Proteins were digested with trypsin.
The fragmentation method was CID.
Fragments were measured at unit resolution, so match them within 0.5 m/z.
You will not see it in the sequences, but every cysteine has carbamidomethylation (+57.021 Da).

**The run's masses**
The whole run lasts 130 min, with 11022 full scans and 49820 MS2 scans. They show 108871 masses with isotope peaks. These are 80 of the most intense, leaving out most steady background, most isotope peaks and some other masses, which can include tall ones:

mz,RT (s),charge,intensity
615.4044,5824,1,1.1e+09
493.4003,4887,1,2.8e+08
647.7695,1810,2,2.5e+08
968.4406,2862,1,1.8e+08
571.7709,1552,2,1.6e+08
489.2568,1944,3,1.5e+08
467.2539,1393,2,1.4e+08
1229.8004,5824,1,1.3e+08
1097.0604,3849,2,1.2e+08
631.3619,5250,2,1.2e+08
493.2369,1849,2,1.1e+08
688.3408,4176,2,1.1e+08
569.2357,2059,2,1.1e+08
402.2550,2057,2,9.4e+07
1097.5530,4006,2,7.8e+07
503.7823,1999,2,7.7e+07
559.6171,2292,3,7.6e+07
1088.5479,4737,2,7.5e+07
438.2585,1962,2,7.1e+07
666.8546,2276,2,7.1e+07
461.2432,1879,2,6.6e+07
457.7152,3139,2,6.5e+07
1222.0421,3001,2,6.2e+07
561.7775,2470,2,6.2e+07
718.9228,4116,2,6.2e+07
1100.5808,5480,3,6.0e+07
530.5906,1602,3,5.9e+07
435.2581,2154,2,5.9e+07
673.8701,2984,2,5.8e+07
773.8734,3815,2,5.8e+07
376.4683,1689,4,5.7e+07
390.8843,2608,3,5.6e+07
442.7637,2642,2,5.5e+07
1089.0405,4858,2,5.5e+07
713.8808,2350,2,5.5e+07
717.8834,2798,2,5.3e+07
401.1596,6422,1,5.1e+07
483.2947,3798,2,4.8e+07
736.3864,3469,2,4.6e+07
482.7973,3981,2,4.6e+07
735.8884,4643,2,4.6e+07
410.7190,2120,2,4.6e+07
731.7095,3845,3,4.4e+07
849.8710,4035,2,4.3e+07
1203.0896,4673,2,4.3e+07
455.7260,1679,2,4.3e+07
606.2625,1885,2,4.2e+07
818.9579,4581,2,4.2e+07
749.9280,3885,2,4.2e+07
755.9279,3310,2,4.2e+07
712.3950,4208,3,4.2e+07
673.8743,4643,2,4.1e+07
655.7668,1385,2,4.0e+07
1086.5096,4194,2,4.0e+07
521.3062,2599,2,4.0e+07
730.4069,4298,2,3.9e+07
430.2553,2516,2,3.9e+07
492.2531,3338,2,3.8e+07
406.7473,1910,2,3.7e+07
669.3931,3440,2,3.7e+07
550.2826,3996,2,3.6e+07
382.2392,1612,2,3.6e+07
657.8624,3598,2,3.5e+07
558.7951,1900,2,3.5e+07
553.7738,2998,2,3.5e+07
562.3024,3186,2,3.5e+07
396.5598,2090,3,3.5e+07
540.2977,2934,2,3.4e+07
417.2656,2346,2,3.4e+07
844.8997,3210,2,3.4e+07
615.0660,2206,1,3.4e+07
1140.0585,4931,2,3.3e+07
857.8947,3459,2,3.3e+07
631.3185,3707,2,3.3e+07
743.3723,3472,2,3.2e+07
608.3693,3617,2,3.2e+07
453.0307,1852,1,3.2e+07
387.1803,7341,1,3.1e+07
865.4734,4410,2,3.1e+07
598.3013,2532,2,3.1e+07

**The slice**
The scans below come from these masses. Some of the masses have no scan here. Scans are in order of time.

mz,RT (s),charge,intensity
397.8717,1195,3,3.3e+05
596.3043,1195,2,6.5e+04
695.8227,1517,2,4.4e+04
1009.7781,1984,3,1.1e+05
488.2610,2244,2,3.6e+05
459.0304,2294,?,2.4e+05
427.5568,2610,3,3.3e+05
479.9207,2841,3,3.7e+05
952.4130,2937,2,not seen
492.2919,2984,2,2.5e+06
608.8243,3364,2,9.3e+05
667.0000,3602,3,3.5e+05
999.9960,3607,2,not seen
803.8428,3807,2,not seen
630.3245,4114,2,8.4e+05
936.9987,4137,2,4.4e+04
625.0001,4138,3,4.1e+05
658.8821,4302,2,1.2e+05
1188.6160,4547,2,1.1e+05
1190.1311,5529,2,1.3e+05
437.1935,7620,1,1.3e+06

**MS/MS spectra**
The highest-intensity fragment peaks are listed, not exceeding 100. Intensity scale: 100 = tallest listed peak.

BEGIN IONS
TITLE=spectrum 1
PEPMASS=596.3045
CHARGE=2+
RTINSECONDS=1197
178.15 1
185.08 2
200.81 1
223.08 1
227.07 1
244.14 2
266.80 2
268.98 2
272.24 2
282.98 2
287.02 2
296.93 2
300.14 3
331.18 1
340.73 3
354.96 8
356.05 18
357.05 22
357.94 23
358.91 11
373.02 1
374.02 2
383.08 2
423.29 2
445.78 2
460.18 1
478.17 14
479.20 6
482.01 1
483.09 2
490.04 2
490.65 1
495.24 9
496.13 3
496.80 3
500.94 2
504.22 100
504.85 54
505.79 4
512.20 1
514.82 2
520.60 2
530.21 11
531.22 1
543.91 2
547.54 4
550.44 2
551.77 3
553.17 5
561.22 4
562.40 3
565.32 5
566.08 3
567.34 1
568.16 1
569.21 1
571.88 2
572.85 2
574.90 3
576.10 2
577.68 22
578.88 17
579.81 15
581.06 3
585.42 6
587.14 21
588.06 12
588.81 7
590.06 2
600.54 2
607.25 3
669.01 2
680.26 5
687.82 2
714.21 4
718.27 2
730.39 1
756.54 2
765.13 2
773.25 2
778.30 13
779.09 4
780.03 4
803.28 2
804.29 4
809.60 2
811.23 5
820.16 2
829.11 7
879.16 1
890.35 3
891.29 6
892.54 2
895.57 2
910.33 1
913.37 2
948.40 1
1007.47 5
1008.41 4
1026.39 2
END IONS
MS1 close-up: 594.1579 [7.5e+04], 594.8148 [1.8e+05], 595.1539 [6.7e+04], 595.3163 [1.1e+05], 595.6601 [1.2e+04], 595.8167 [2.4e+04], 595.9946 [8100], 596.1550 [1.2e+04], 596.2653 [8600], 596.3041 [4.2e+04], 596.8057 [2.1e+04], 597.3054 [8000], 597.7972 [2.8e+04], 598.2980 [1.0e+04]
Ions assigned: 478.17: y4 | 680.26: y6 +SD | 1007.47: y9 +PTE | 504.22: y9^2+ | 383.08: b4 | 714.21: b7 +ESD | 811.23: b8 +P | 495.24: y9-18^2+ or b5-17 | 587.14: precursor-18^2+ | 479.20: y4 isotope | 1008.41: y9 isotope
Best match: ALPTESDPHPK
Conf.: 99%
Also possible: n/a

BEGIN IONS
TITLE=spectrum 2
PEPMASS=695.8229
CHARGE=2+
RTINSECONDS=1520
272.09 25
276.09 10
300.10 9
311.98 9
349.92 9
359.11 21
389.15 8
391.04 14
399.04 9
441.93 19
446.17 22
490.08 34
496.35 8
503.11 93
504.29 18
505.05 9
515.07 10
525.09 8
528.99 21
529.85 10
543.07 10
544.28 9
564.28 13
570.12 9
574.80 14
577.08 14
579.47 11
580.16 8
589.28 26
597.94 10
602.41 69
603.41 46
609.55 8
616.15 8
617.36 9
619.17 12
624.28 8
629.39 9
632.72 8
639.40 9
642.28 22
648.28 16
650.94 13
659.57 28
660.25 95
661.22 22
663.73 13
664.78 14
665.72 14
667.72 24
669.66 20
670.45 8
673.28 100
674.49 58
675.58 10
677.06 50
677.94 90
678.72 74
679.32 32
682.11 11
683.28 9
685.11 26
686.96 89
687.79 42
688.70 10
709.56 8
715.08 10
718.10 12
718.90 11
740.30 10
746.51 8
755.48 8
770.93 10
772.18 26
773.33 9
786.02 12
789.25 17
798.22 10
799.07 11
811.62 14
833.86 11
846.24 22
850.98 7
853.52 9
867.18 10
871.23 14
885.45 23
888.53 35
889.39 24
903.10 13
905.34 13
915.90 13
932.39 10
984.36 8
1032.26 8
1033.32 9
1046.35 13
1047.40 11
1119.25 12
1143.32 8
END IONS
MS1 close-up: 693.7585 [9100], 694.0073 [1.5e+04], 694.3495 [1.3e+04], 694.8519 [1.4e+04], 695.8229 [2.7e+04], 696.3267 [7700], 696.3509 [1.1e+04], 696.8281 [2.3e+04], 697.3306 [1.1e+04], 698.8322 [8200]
Ions assigned: 272.09: y2 +PR | 359.11: y3 +S | 446.17: y4 +S | 503.11: y5 +G | 602.41: y6 +V | 673.28: y7 +A | 932.39: y9 +CV | 1046.35: y10 +N | 619.17: b6 | 718.10: b7 +V | 789.25: b8 +A | 888.53: b9 +V | 1032.26: b11 +GS | 1119.25: b12 +S | 772.18: b8-17 or y8 | 686.96: precursor-18^2+ | 504.29: y5 isotope | 889.39: b9 isotope
Best match: DAGTNCVAVGSSPR
Conf.: 99%
Also possible: n/a

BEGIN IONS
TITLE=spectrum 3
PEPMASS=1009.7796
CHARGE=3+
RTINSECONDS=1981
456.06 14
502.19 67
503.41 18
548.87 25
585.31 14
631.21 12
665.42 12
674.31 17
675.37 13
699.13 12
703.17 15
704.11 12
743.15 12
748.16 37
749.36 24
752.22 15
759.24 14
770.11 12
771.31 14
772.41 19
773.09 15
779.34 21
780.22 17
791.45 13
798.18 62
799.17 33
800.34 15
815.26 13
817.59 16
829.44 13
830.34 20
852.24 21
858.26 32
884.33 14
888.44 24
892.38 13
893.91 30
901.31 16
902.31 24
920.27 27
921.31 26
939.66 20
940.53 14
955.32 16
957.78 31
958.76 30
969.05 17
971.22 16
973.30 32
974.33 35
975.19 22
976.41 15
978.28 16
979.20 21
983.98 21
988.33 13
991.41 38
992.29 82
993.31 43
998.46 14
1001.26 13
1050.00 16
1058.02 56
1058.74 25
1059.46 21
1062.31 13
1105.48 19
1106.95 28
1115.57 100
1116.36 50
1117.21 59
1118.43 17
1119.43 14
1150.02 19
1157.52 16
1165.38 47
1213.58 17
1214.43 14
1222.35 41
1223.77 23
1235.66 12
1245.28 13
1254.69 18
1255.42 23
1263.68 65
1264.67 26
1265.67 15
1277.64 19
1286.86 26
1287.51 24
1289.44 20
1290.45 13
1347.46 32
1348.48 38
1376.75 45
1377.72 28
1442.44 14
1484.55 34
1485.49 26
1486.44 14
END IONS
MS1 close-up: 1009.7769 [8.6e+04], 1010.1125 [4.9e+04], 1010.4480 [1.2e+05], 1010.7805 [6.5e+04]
Ions assigned: 502.19: y4 | 631.21: y5 +E | 759.24: y6 +K | 888.44: y7 +E | 1347.46: y11 | 772.41: y13^2+ +PV | 829.44: y14^2+ +N | 893.91: y15^2+ +E | 957.78: y16^2+ +K | 1058.02: y18^2+ +AE | 1115.57: y19^2+ +D | 1165.38: y20^2+ +V | 1222.35: y21^2+ +N | 858.26: y22^3+ +E | 456.06: b5 | 699.13: b7 +EN | 798.18: b8 +V | 1484.55: b14 | 791.45: b15^2+ +P | 1263.68: b23^2+ | 1376.75: b25^2+ +PE | 799.17: b8 isotope | 1485.49: b14 isotope
Best match: (pyro)-QTGGEENVDAEKENPVNESEEKEPEEK
Conf.: 99%
Also possible: n/a

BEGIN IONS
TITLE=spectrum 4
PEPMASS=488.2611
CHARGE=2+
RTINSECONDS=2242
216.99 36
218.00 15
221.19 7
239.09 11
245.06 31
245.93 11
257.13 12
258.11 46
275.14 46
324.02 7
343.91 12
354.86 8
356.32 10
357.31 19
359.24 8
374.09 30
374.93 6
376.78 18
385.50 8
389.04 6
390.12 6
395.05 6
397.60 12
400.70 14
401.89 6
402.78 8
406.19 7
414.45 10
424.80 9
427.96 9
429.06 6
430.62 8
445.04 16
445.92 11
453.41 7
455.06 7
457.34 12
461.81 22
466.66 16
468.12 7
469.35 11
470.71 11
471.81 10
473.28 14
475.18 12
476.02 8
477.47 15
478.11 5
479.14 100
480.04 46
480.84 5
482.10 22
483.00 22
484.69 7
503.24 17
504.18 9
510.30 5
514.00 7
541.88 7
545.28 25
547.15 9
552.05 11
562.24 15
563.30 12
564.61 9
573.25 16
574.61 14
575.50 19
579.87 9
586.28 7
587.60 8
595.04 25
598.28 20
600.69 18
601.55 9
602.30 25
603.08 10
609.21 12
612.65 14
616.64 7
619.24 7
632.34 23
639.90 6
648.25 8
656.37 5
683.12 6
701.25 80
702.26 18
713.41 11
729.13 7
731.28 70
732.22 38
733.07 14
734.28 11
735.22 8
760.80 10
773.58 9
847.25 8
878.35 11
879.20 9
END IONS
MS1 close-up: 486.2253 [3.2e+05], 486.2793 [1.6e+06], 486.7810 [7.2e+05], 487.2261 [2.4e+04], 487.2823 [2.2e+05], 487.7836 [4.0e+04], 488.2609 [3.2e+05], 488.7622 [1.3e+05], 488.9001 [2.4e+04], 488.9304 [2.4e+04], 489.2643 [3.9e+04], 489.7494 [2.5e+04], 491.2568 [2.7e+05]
Ions assigned: 275.14: y2 +KK | 503.24: y4 +EV | 602.30: y5 +V | 731.28: y6 +E | 245.06: b2 +(ac)-MA | 374.09: b3 +E | 701.25: b6 +VEV | 257.13: y2-18 | 258.11: y2-17 | 455.06: b4-18 | 216.99: a2 | 479.14: precursor-18^2+ | 374.93: b3 isotope | 702.26: b6 isotope | 732.22: y6 isotope
Best match: (ac)-MAEVEVKK
Conf.: 45%
Also possible: n/a

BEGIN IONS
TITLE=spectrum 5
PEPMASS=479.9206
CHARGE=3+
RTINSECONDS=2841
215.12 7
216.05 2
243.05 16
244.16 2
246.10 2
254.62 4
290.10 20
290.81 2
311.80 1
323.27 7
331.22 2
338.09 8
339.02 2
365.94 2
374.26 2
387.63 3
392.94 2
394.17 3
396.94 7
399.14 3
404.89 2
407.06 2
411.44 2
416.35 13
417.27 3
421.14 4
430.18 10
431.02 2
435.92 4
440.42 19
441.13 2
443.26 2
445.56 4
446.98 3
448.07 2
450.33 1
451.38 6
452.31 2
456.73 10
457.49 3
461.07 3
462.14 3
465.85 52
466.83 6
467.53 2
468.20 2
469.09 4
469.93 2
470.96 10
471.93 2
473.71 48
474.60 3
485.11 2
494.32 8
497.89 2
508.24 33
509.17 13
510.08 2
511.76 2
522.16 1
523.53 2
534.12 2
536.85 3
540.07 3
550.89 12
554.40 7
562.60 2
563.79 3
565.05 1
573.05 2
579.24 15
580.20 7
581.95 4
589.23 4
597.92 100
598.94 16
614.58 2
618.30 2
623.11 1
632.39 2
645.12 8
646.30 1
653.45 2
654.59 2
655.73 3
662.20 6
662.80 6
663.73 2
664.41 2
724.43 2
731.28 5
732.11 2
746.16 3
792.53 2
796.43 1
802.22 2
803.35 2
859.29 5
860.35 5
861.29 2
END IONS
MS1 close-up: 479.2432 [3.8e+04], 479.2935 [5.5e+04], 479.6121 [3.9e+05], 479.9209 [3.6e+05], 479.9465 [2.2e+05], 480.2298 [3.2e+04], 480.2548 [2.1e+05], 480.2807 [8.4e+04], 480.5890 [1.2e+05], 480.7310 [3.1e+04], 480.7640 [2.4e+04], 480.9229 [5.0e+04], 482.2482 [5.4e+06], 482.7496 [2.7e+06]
Ions assigned: 508.24: y4 | 579.24: y5 +A | 290.10: y5^2+ | 416.35: b3 +KTW | 746.16: b7 | 859.29: b8 +L | 430.18: b8^2+ | 465.85: b9^2+ +A | 494.32: b10^2+ +G | 550.89: b11^2+ +L | 456.73: b9-18^2+ | 473.71: precursor-18^3+ | 417.27: b3 isotope | 509.17: y4 isotope | 580.20: y5 isotope
Best match: KTWASDGLAGLYR
Conf.: 60%
Also possible: KTWASDGIAGLYR (confidence 30%)
Leucine and isoleucine cannot be told apart here.

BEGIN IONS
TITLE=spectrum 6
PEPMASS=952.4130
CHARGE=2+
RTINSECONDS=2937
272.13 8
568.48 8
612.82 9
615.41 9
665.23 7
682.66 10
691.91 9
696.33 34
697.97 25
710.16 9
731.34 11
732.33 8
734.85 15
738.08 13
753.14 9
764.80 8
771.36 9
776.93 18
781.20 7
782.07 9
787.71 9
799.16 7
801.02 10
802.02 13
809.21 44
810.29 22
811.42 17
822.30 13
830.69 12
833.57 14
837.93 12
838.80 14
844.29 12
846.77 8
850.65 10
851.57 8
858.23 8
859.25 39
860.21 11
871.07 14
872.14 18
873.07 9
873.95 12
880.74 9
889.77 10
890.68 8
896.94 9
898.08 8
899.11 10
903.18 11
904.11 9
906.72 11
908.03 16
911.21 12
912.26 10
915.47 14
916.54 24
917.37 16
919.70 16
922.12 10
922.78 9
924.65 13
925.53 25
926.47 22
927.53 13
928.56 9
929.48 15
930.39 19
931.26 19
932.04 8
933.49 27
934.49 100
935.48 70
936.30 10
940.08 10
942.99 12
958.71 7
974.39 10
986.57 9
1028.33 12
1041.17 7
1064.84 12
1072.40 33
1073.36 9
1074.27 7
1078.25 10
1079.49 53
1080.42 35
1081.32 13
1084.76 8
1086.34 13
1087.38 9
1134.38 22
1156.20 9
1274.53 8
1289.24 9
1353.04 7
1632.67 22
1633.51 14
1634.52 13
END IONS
Ions assigned: 272.13: y2 +PR | 731.34: y6 | 859.25: y8 +GA | 930.39: y9 +A | 1134.38: y11 +GF | 781.20: y15^2+ | 974.39: b9 | 1632.67: b16 | 753.14: b7-17 | 809.21: b8-18 | 1028.33: b10-17 | 799.16: a8 | 860.21: y8 isotope | 1633.51: b16 isotope
Best match: VENSGPWGFAGANDDDPR
Conf.: 99%
Also possible: n/a

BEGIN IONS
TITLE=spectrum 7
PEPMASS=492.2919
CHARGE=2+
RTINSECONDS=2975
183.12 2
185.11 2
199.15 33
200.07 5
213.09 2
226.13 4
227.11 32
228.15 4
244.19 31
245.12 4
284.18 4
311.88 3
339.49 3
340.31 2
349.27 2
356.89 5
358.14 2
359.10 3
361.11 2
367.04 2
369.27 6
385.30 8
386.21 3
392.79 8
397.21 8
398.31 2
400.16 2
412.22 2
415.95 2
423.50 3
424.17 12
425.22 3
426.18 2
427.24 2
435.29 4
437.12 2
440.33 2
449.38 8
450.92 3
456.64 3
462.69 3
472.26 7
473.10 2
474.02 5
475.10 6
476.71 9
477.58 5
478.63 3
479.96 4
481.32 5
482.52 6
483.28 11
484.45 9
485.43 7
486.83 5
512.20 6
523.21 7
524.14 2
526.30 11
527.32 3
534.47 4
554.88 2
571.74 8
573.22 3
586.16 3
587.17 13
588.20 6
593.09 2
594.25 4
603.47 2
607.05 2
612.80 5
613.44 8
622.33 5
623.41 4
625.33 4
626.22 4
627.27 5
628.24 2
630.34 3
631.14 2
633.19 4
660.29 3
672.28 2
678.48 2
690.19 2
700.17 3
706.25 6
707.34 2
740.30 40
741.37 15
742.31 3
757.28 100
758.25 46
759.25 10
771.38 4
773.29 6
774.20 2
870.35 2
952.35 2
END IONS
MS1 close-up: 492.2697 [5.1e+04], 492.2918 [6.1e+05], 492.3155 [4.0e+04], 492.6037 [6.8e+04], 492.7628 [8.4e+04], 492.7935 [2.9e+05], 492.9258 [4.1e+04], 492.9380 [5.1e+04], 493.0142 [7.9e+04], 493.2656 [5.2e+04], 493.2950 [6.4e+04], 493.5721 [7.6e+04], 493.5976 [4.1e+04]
Ions assigned: 244.19: y2 +PK | 359.10: y3 +D | 472.26: y4 +I | 587.17: y5 +D | 757.28: y7 +GI | 870.35: y8 +I | 227.11: b2 +II | 284.18: b3 +G | 397.21: b4 +I | 512.20: b5 +D | 625.33: b6 +I | 740.30: b7 +D | 226.13: y2-18 | 199.15: a2 | 483.28: precursor-18^2+ | 398.31: b4 isotope | 473.10: y4 isotope | 588.20: y5 isotope | 741.37: b7 isotope | 758.25: y7 isotope
Best match: IIGIDIDPK
Conf.: 99%
Also possible: n/a

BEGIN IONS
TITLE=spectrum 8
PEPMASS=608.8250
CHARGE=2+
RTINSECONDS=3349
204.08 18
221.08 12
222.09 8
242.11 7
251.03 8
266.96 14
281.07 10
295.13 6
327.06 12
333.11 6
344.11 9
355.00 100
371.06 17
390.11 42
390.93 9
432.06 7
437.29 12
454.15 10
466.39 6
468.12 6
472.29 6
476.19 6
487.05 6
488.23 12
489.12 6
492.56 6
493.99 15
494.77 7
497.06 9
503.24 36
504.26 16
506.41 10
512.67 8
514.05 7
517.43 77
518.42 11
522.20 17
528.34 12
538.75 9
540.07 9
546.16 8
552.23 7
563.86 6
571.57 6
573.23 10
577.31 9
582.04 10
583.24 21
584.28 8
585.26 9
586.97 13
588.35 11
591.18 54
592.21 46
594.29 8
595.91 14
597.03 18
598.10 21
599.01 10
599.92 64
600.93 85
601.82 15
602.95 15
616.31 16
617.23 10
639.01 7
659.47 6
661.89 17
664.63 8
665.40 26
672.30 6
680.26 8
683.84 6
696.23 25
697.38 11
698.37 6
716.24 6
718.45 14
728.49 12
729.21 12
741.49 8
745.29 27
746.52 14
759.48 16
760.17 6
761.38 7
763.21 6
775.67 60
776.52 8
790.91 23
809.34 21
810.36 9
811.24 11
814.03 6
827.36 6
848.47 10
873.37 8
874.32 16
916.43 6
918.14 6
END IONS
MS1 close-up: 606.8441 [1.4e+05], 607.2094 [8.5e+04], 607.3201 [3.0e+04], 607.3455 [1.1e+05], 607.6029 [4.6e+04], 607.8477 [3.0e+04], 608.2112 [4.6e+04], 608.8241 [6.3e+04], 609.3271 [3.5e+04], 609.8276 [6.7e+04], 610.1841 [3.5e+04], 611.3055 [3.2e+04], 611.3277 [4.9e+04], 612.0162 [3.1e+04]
Ions assigned: 204.08: y2 +GK | 333.11: y3 +E | 390.11: y4 +G | 503.24: y5 +L | 616.31: y6 +I | 745.29: y7 +E | 873.37: y8 +Q | 437.29: y8^2+ | 344.11: b3 +ETL | 472.29: b4 +Q | 827.36: b7 +EIL | 454.15: b4-18 | 583.24: b5-18 | 809.34: b7-18 | 599.92: precursor-18^2+ | 390.93: y4 isotope | 504.26: y5 isotope | 584.28: b5-18 isotope
Best match: ETLQEILGEGK
Conf.: 99%
Also possible: n/a

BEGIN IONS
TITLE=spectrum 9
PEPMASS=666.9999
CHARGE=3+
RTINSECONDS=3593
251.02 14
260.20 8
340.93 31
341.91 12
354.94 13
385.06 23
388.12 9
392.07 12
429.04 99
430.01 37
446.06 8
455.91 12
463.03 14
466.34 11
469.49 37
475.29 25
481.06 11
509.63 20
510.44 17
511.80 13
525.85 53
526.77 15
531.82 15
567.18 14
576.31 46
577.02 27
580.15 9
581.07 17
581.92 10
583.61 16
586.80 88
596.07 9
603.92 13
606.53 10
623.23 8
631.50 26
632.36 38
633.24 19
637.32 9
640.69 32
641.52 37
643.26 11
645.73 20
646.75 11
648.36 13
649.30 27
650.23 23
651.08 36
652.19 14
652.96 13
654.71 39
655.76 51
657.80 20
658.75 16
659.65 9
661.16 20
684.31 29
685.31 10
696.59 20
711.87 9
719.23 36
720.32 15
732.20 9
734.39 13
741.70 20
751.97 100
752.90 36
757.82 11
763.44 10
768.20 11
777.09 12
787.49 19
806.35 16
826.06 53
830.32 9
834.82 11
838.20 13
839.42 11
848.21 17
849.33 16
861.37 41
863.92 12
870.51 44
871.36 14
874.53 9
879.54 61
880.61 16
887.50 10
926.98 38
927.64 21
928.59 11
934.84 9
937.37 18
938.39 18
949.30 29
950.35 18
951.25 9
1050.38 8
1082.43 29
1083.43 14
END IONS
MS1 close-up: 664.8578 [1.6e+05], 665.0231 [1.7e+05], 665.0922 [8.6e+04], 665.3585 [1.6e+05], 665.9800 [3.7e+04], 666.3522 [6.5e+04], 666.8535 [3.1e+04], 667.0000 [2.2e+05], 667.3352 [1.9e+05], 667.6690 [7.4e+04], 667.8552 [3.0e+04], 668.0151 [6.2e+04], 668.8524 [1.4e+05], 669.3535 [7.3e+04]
Ions assigned: 260.20: y2 +LK | 388.12: y4 +GA | 632.36: y6 +DE | 719.23: y7 +S | 848.21: y8 +E | 949.30: y9 +T | 475.29: y9^2+ | 531.82: y10^2+ +I | 645.73: y12^2+ +EV | 580.15: b5 | 838.20: b7 +EE | 937.37: b8 +V | 469.49: b8^2+ | 1050.38: b9 +I | 525.85: b9^2+ | 576.31: b10^2+ +T | 640.69: b11^2+ +E | 684.31: b12^2+ +S | 741.70: b13^2+ +D | 806.35: b14^2+ +E | 834.82: b15^2+ +G | 870.51: b16^2+ +A | 926.98: b17^2+ +L | 661.16: precursor-18^3+ | 633.24: y6 isotope | 720.32: y7 isotope | 950.35: y9 isotope
Best match: SHEILEEVITESDEGALK
Conf.: 99%
Also possible: n/a

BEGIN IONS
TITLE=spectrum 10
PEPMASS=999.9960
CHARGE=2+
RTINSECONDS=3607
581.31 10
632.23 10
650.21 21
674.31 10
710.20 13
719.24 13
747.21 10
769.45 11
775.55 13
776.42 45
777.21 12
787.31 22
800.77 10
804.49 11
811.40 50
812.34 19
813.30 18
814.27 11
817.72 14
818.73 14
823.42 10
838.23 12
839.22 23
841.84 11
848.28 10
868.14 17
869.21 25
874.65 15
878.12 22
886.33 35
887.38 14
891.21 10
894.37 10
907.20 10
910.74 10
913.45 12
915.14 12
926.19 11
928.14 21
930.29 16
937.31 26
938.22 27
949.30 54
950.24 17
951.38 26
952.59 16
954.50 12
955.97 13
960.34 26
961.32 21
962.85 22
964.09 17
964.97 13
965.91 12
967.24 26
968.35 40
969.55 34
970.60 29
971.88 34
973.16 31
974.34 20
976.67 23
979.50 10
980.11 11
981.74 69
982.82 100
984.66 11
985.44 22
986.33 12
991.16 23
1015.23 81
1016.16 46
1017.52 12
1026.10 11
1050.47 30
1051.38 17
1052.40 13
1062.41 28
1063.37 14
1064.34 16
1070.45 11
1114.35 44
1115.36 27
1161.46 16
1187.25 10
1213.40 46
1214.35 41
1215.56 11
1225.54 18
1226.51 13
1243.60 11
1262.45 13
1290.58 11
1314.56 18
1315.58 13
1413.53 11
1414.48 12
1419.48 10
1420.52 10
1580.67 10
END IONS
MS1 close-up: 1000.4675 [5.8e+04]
The same neutral mass as scan 9, at another charge and at about the same time. Recurring here: scan 9's b7, b8, b9, y6, y7, y8 and y9.
Ions assigned: 632.23: y6 | 719.24: y7 +S | 848.28: y8 +E | 949.30: y9 +T | 1062.41: y10 +I | 1161.46: y11 +V | 581.31: y11^2+ | 1290.58: y12 +E | 1419.48: y13 +E | 838.23: b7 | 937.31: b8 +V | 1050.47: b9 +I | 1262.45: b11-18 | 991.16: precursor-18^2+ | 950.24: y9 isotope | 1051.38: b9 isotope | 1063.37: y10 isotope | 1420.52: y13 isotope
Best match: SHEILEEVITESDEGALK
Conf.: 90%
Also possible: n/a

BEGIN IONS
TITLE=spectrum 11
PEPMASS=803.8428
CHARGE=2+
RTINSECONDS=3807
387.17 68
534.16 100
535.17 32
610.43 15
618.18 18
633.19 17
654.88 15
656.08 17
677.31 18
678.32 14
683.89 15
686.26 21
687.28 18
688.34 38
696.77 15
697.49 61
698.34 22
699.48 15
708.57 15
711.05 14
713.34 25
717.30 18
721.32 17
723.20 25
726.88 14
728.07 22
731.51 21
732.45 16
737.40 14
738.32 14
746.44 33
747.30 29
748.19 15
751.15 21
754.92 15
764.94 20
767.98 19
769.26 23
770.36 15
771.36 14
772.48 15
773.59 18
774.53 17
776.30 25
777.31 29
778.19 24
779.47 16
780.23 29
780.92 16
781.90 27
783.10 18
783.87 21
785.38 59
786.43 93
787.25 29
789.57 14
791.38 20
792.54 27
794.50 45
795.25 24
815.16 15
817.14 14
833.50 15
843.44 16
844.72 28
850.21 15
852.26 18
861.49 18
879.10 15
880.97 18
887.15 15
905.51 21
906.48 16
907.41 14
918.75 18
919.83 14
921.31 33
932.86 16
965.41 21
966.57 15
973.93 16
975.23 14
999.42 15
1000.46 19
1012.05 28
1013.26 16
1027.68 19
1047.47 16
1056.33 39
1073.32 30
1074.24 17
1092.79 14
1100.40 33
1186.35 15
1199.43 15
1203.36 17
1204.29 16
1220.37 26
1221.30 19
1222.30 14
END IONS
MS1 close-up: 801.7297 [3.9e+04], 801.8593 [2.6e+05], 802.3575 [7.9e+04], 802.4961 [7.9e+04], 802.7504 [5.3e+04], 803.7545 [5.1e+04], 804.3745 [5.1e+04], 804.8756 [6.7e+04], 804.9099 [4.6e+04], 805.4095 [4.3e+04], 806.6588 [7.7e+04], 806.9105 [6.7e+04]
Ions assigned: no ion series assigned
Best match: not identified

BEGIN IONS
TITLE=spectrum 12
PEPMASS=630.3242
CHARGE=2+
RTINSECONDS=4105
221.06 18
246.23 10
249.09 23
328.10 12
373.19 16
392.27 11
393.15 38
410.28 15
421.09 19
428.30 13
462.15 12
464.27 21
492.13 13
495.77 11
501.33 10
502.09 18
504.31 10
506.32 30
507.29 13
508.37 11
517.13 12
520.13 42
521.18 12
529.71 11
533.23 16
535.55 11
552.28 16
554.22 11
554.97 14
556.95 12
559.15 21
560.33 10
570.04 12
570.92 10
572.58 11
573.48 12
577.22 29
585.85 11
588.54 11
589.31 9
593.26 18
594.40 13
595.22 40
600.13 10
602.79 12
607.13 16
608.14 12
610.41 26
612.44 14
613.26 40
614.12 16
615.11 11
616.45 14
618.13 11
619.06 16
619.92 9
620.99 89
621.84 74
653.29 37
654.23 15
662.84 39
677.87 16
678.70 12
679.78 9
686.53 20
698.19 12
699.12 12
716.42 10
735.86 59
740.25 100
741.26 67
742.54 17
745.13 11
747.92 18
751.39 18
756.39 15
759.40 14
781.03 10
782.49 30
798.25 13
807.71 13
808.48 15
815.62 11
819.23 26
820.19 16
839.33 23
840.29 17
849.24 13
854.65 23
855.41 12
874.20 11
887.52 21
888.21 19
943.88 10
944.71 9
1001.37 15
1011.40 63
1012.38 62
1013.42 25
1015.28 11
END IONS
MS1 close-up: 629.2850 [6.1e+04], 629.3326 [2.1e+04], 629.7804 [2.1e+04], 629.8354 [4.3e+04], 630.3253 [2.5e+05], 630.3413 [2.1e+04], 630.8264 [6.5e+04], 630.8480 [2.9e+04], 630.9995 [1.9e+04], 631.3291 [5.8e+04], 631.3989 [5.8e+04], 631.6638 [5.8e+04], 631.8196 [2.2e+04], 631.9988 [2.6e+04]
Ions assigned: 393.15: y3 +FAR | 653.29: y5 +FL | 740.25: y6 +S | 1011.40: y9 +GDV | 249.09: b2 +FT | 421.09: b4 +GD | 520.13: b5 +V | 607.13: b6 +S | 502.09: b5-18 | 221.06: a2 | 506.32: y4 or y9^2+ | 620.99: precursor-18^2+ | 521.18: b5 isotope | 654.23: y5 isotope
Best match: FTGDVSFLFAR
Conf.: 99%
Also possible: n/a

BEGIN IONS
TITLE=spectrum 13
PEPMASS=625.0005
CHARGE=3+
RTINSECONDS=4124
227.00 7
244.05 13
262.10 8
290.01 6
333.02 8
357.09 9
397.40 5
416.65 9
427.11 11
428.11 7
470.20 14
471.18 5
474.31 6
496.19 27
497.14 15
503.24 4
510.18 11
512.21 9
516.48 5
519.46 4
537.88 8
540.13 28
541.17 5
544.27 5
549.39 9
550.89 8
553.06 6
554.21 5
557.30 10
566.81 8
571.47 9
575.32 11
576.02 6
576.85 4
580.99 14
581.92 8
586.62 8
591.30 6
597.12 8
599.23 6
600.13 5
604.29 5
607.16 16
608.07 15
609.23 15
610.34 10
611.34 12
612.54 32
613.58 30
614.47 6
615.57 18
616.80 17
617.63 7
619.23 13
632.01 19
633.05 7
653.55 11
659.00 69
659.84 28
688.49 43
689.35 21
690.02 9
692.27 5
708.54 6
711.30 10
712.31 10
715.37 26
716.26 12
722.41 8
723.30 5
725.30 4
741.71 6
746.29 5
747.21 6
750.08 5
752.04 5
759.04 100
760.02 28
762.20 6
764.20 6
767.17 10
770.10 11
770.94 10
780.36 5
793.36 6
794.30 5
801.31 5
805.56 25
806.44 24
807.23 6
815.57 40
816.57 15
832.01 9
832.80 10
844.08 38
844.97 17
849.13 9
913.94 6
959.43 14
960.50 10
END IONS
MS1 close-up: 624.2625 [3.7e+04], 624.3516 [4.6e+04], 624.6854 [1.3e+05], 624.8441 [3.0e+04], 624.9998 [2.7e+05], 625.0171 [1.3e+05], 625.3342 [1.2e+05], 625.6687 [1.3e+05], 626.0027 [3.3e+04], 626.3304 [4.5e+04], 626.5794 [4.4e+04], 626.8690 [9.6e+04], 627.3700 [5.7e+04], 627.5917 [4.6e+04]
Ions assigned: 470.20: y4 | 474.31: y8^2+ | 659.00: y12^2+ | 715.37: y13^2+ +I | 759.04: y14^2+ +S | 815.57: y15^2+ +I | 844.08: y16^2+ +G | 244.05: b2 +WG | 357.09: b3 +I | 557.30: b5 +SI | 619.23: precursor-18^3+ | 471.18: y4 isotope
Best match: WGISIANIADFSKPPEK
Conf.: 99%
Also possible: n/a

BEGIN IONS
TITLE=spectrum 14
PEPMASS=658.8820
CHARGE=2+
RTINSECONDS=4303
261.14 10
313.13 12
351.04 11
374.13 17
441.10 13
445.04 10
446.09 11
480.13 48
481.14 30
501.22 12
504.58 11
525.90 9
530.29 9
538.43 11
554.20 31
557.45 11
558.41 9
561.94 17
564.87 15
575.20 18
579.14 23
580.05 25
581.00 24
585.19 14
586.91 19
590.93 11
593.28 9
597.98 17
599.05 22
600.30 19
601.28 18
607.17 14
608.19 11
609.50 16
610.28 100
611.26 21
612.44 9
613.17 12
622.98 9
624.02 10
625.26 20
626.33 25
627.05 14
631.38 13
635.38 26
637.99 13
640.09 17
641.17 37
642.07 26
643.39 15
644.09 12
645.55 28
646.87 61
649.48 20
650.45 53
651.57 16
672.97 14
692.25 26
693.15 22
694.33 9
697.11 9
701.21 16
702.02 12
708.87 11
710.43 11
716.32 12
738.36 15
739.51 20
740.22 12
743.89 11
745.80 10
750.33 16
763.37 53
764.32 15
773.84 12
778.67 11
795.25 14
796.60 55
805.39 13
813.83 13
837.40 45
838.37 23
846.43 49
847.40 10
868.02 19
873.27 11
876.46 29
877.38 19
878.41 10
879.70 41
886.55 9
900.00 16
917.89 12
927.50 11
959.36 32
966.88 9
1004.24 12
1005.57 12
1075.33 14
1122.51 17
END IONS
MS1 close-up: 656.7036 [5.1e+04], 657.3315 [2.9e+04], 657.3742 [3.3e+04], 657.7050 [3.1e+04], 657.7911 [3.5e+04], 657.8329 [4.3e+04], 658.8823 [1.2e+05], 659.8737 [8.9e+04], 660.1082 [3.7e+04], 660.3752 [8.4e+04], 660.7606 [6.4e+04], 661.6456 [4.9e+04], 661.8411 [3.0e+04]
Ions assigned: 480.13: y4 | 579.14: y5 +V | 692.25: y6 +L | 763.37: y7 +A | 876.46: y8 +L | 313.13: b4 | 441.10: b5 +Q | 554.20: b6 +L | 625.26: b7 +A | 738.36: b8 +L | 837.40: b9 +V | 764.32: y7 isotope | 838.37: b9 isotope | 877.38: y8 isotope
Best match: GLAAQLALVDAFK
Conf.: 99%
Also possible: n/a

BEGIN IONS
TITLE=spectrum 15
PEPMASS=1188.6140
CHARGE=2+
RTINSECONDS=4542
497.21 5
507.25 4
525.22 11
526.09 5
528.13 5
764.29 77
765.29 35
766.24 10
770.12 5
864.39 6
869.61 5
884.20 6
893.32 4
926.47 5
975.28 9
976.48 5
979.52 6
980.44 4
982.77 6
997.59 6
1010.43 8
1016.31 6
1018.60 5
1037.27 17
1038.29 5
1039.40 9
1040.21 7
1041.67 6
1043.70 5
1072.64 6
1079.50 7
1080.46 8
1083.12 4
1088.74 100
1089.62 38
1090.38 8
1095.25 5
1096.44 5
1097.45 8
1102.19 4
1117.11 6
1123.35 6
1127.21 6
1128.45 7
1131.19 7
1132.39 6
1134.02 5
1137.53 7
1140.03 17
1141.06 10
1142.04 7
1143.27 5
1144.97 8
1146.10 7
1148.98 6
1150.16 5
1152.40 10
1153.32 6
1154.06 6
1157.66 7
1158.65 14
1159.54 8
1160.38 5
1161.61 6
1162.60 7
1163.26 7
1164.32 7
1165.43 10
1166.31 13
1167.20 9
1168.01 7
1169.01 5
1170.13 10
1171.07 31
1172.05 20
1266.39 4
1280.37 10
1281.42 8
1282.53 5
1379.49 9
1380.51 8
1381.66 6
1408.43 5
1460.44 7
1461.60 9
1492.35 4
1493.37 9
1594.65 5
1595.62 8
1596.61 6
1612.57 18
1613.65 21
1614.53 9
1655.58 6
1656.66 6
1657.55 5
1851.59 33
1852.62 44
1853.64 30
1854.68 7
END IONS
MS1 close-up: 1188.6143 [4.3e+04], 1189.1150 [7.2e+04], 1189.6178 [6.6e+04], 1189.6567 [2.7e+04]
Ions assigned: 764.29: y6 | 893.32: y7 +E | 1037.27: y9 +GS | 1166.31: y10 +E | 1280.37: y11 +N | 1379.49: y12 +V | 1655.58: y14 +YI | 1851.59: y16 +PV | 1088.74: y19^2+ +PQV | 525.22: b5 | 884.20: b8 +PVY | 1096.44: b10 +IV | 1612.57: b15 | 1594.65: b15-18 | 1595.62: b15-17 | 526.09: b5 isotope | 765.29: y6 isotope | 1038.29: y9 isotope | 1167.20: y10 isotope | 1281.42: y11 isotope | 1380.51: y12 isotope | 1596.61: b15-17 isotope | 1613.65: b15 isotope | 1656.66: y14 isotope | 1852.62: y16 isotope
Best match: LSPQVPVYIVNEGSEPPFFTR
Conf.: 99%
Also possible: n/a

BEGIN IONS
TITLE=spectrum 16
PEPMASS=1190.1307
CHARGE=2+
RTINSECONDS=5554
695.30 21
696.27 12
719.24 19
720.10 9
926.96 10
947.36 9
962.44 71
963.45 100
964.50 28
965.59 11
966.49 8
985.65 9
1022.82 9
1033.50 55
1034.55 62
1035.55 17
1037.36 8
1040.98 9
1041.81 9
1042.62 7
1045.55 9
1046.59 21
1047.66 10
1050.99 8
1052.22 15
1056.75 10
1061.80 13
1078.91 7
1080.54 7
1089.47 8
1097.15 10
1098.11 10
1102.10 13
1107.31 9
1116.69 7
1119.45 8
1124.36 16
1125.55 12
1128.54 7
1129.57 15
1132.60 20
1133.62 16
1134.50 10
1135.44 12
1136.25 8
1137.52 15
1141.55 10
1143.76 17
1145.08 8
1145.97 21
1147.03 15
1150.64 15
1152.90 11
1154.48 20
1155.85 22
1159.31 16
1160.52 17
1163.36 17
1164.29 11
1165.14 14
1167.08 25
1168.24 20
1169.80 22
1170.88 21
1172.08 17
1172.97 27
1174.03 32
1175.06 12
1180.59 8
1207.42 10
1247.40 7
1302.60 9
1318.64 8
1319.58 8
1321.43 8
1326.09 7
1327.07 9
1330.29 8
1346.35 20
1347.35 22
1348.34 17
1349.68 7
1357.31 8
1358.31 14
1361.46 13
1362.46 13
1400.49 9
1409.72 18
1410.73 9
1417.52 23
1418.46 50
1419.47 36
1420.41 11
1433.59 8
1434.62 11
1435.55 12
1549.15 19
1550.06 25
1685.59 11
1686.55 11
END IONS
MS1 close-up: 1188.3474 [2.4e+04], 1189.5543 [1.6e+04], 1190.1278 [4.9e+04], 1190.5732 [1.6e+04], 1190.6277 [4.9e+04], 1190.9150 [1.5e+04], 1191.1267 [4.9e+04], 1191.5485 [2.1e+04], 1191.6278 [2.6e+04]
Ions assigned: 695.30: y7 | 962.44: y10 +PGI | 1033.50: y11 +A | 1132.60: y12 +V | 1318.64: y13 +W | 1433.59: y14 +D | 1247.40: b10 | 1417.52: b12 +VA | 696.27: y7 isotope | 1319.58: y13 isotope
Best match: ICDDLMVVDWVAPGIPIALGPK
Conf.: 35%
Also possible: n/a

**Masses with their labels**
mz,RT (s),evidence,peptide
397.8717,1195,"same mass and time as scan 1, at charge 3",ALPTESDPHPK
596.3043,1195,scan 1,ALPTESDPHPK
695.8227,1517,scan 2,DAGTNCVAVGSSPR
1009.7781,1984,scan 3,(pyro)-QTGGEENVDAEKENPVNESEEKEPEEK
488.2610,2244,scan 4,(ac)-MAEVEVKK (only a guess)
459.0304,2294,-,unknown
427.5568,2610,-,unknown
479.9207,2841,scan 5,KTWASDGLAGLYR (I or L uncertain)
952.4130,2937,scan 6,VENSGPWGFAGANDDDPR
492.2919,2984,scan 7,IIGIDIDPK
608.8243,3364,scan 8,ETLQEILGEGK
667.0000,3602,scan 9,SHEILEEVITESDEGALK
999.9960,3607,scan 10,SHEILEEVITESDEGALK
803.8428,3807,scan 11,unknown
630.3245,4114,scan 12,FTGDVSFLFAR
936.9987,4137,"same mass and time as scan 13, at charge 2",WGISIANIADFSKPPEK
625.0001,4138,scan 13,WGISIANIADFSKPPEK
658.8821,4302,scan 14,GLAAQLALVDAFK
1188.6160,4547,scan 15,LSPQVPVYIVNEGSEPPFFTR
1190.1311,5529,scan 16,ICDDLMVVDWVAPGIPIALGPK (only a guess)
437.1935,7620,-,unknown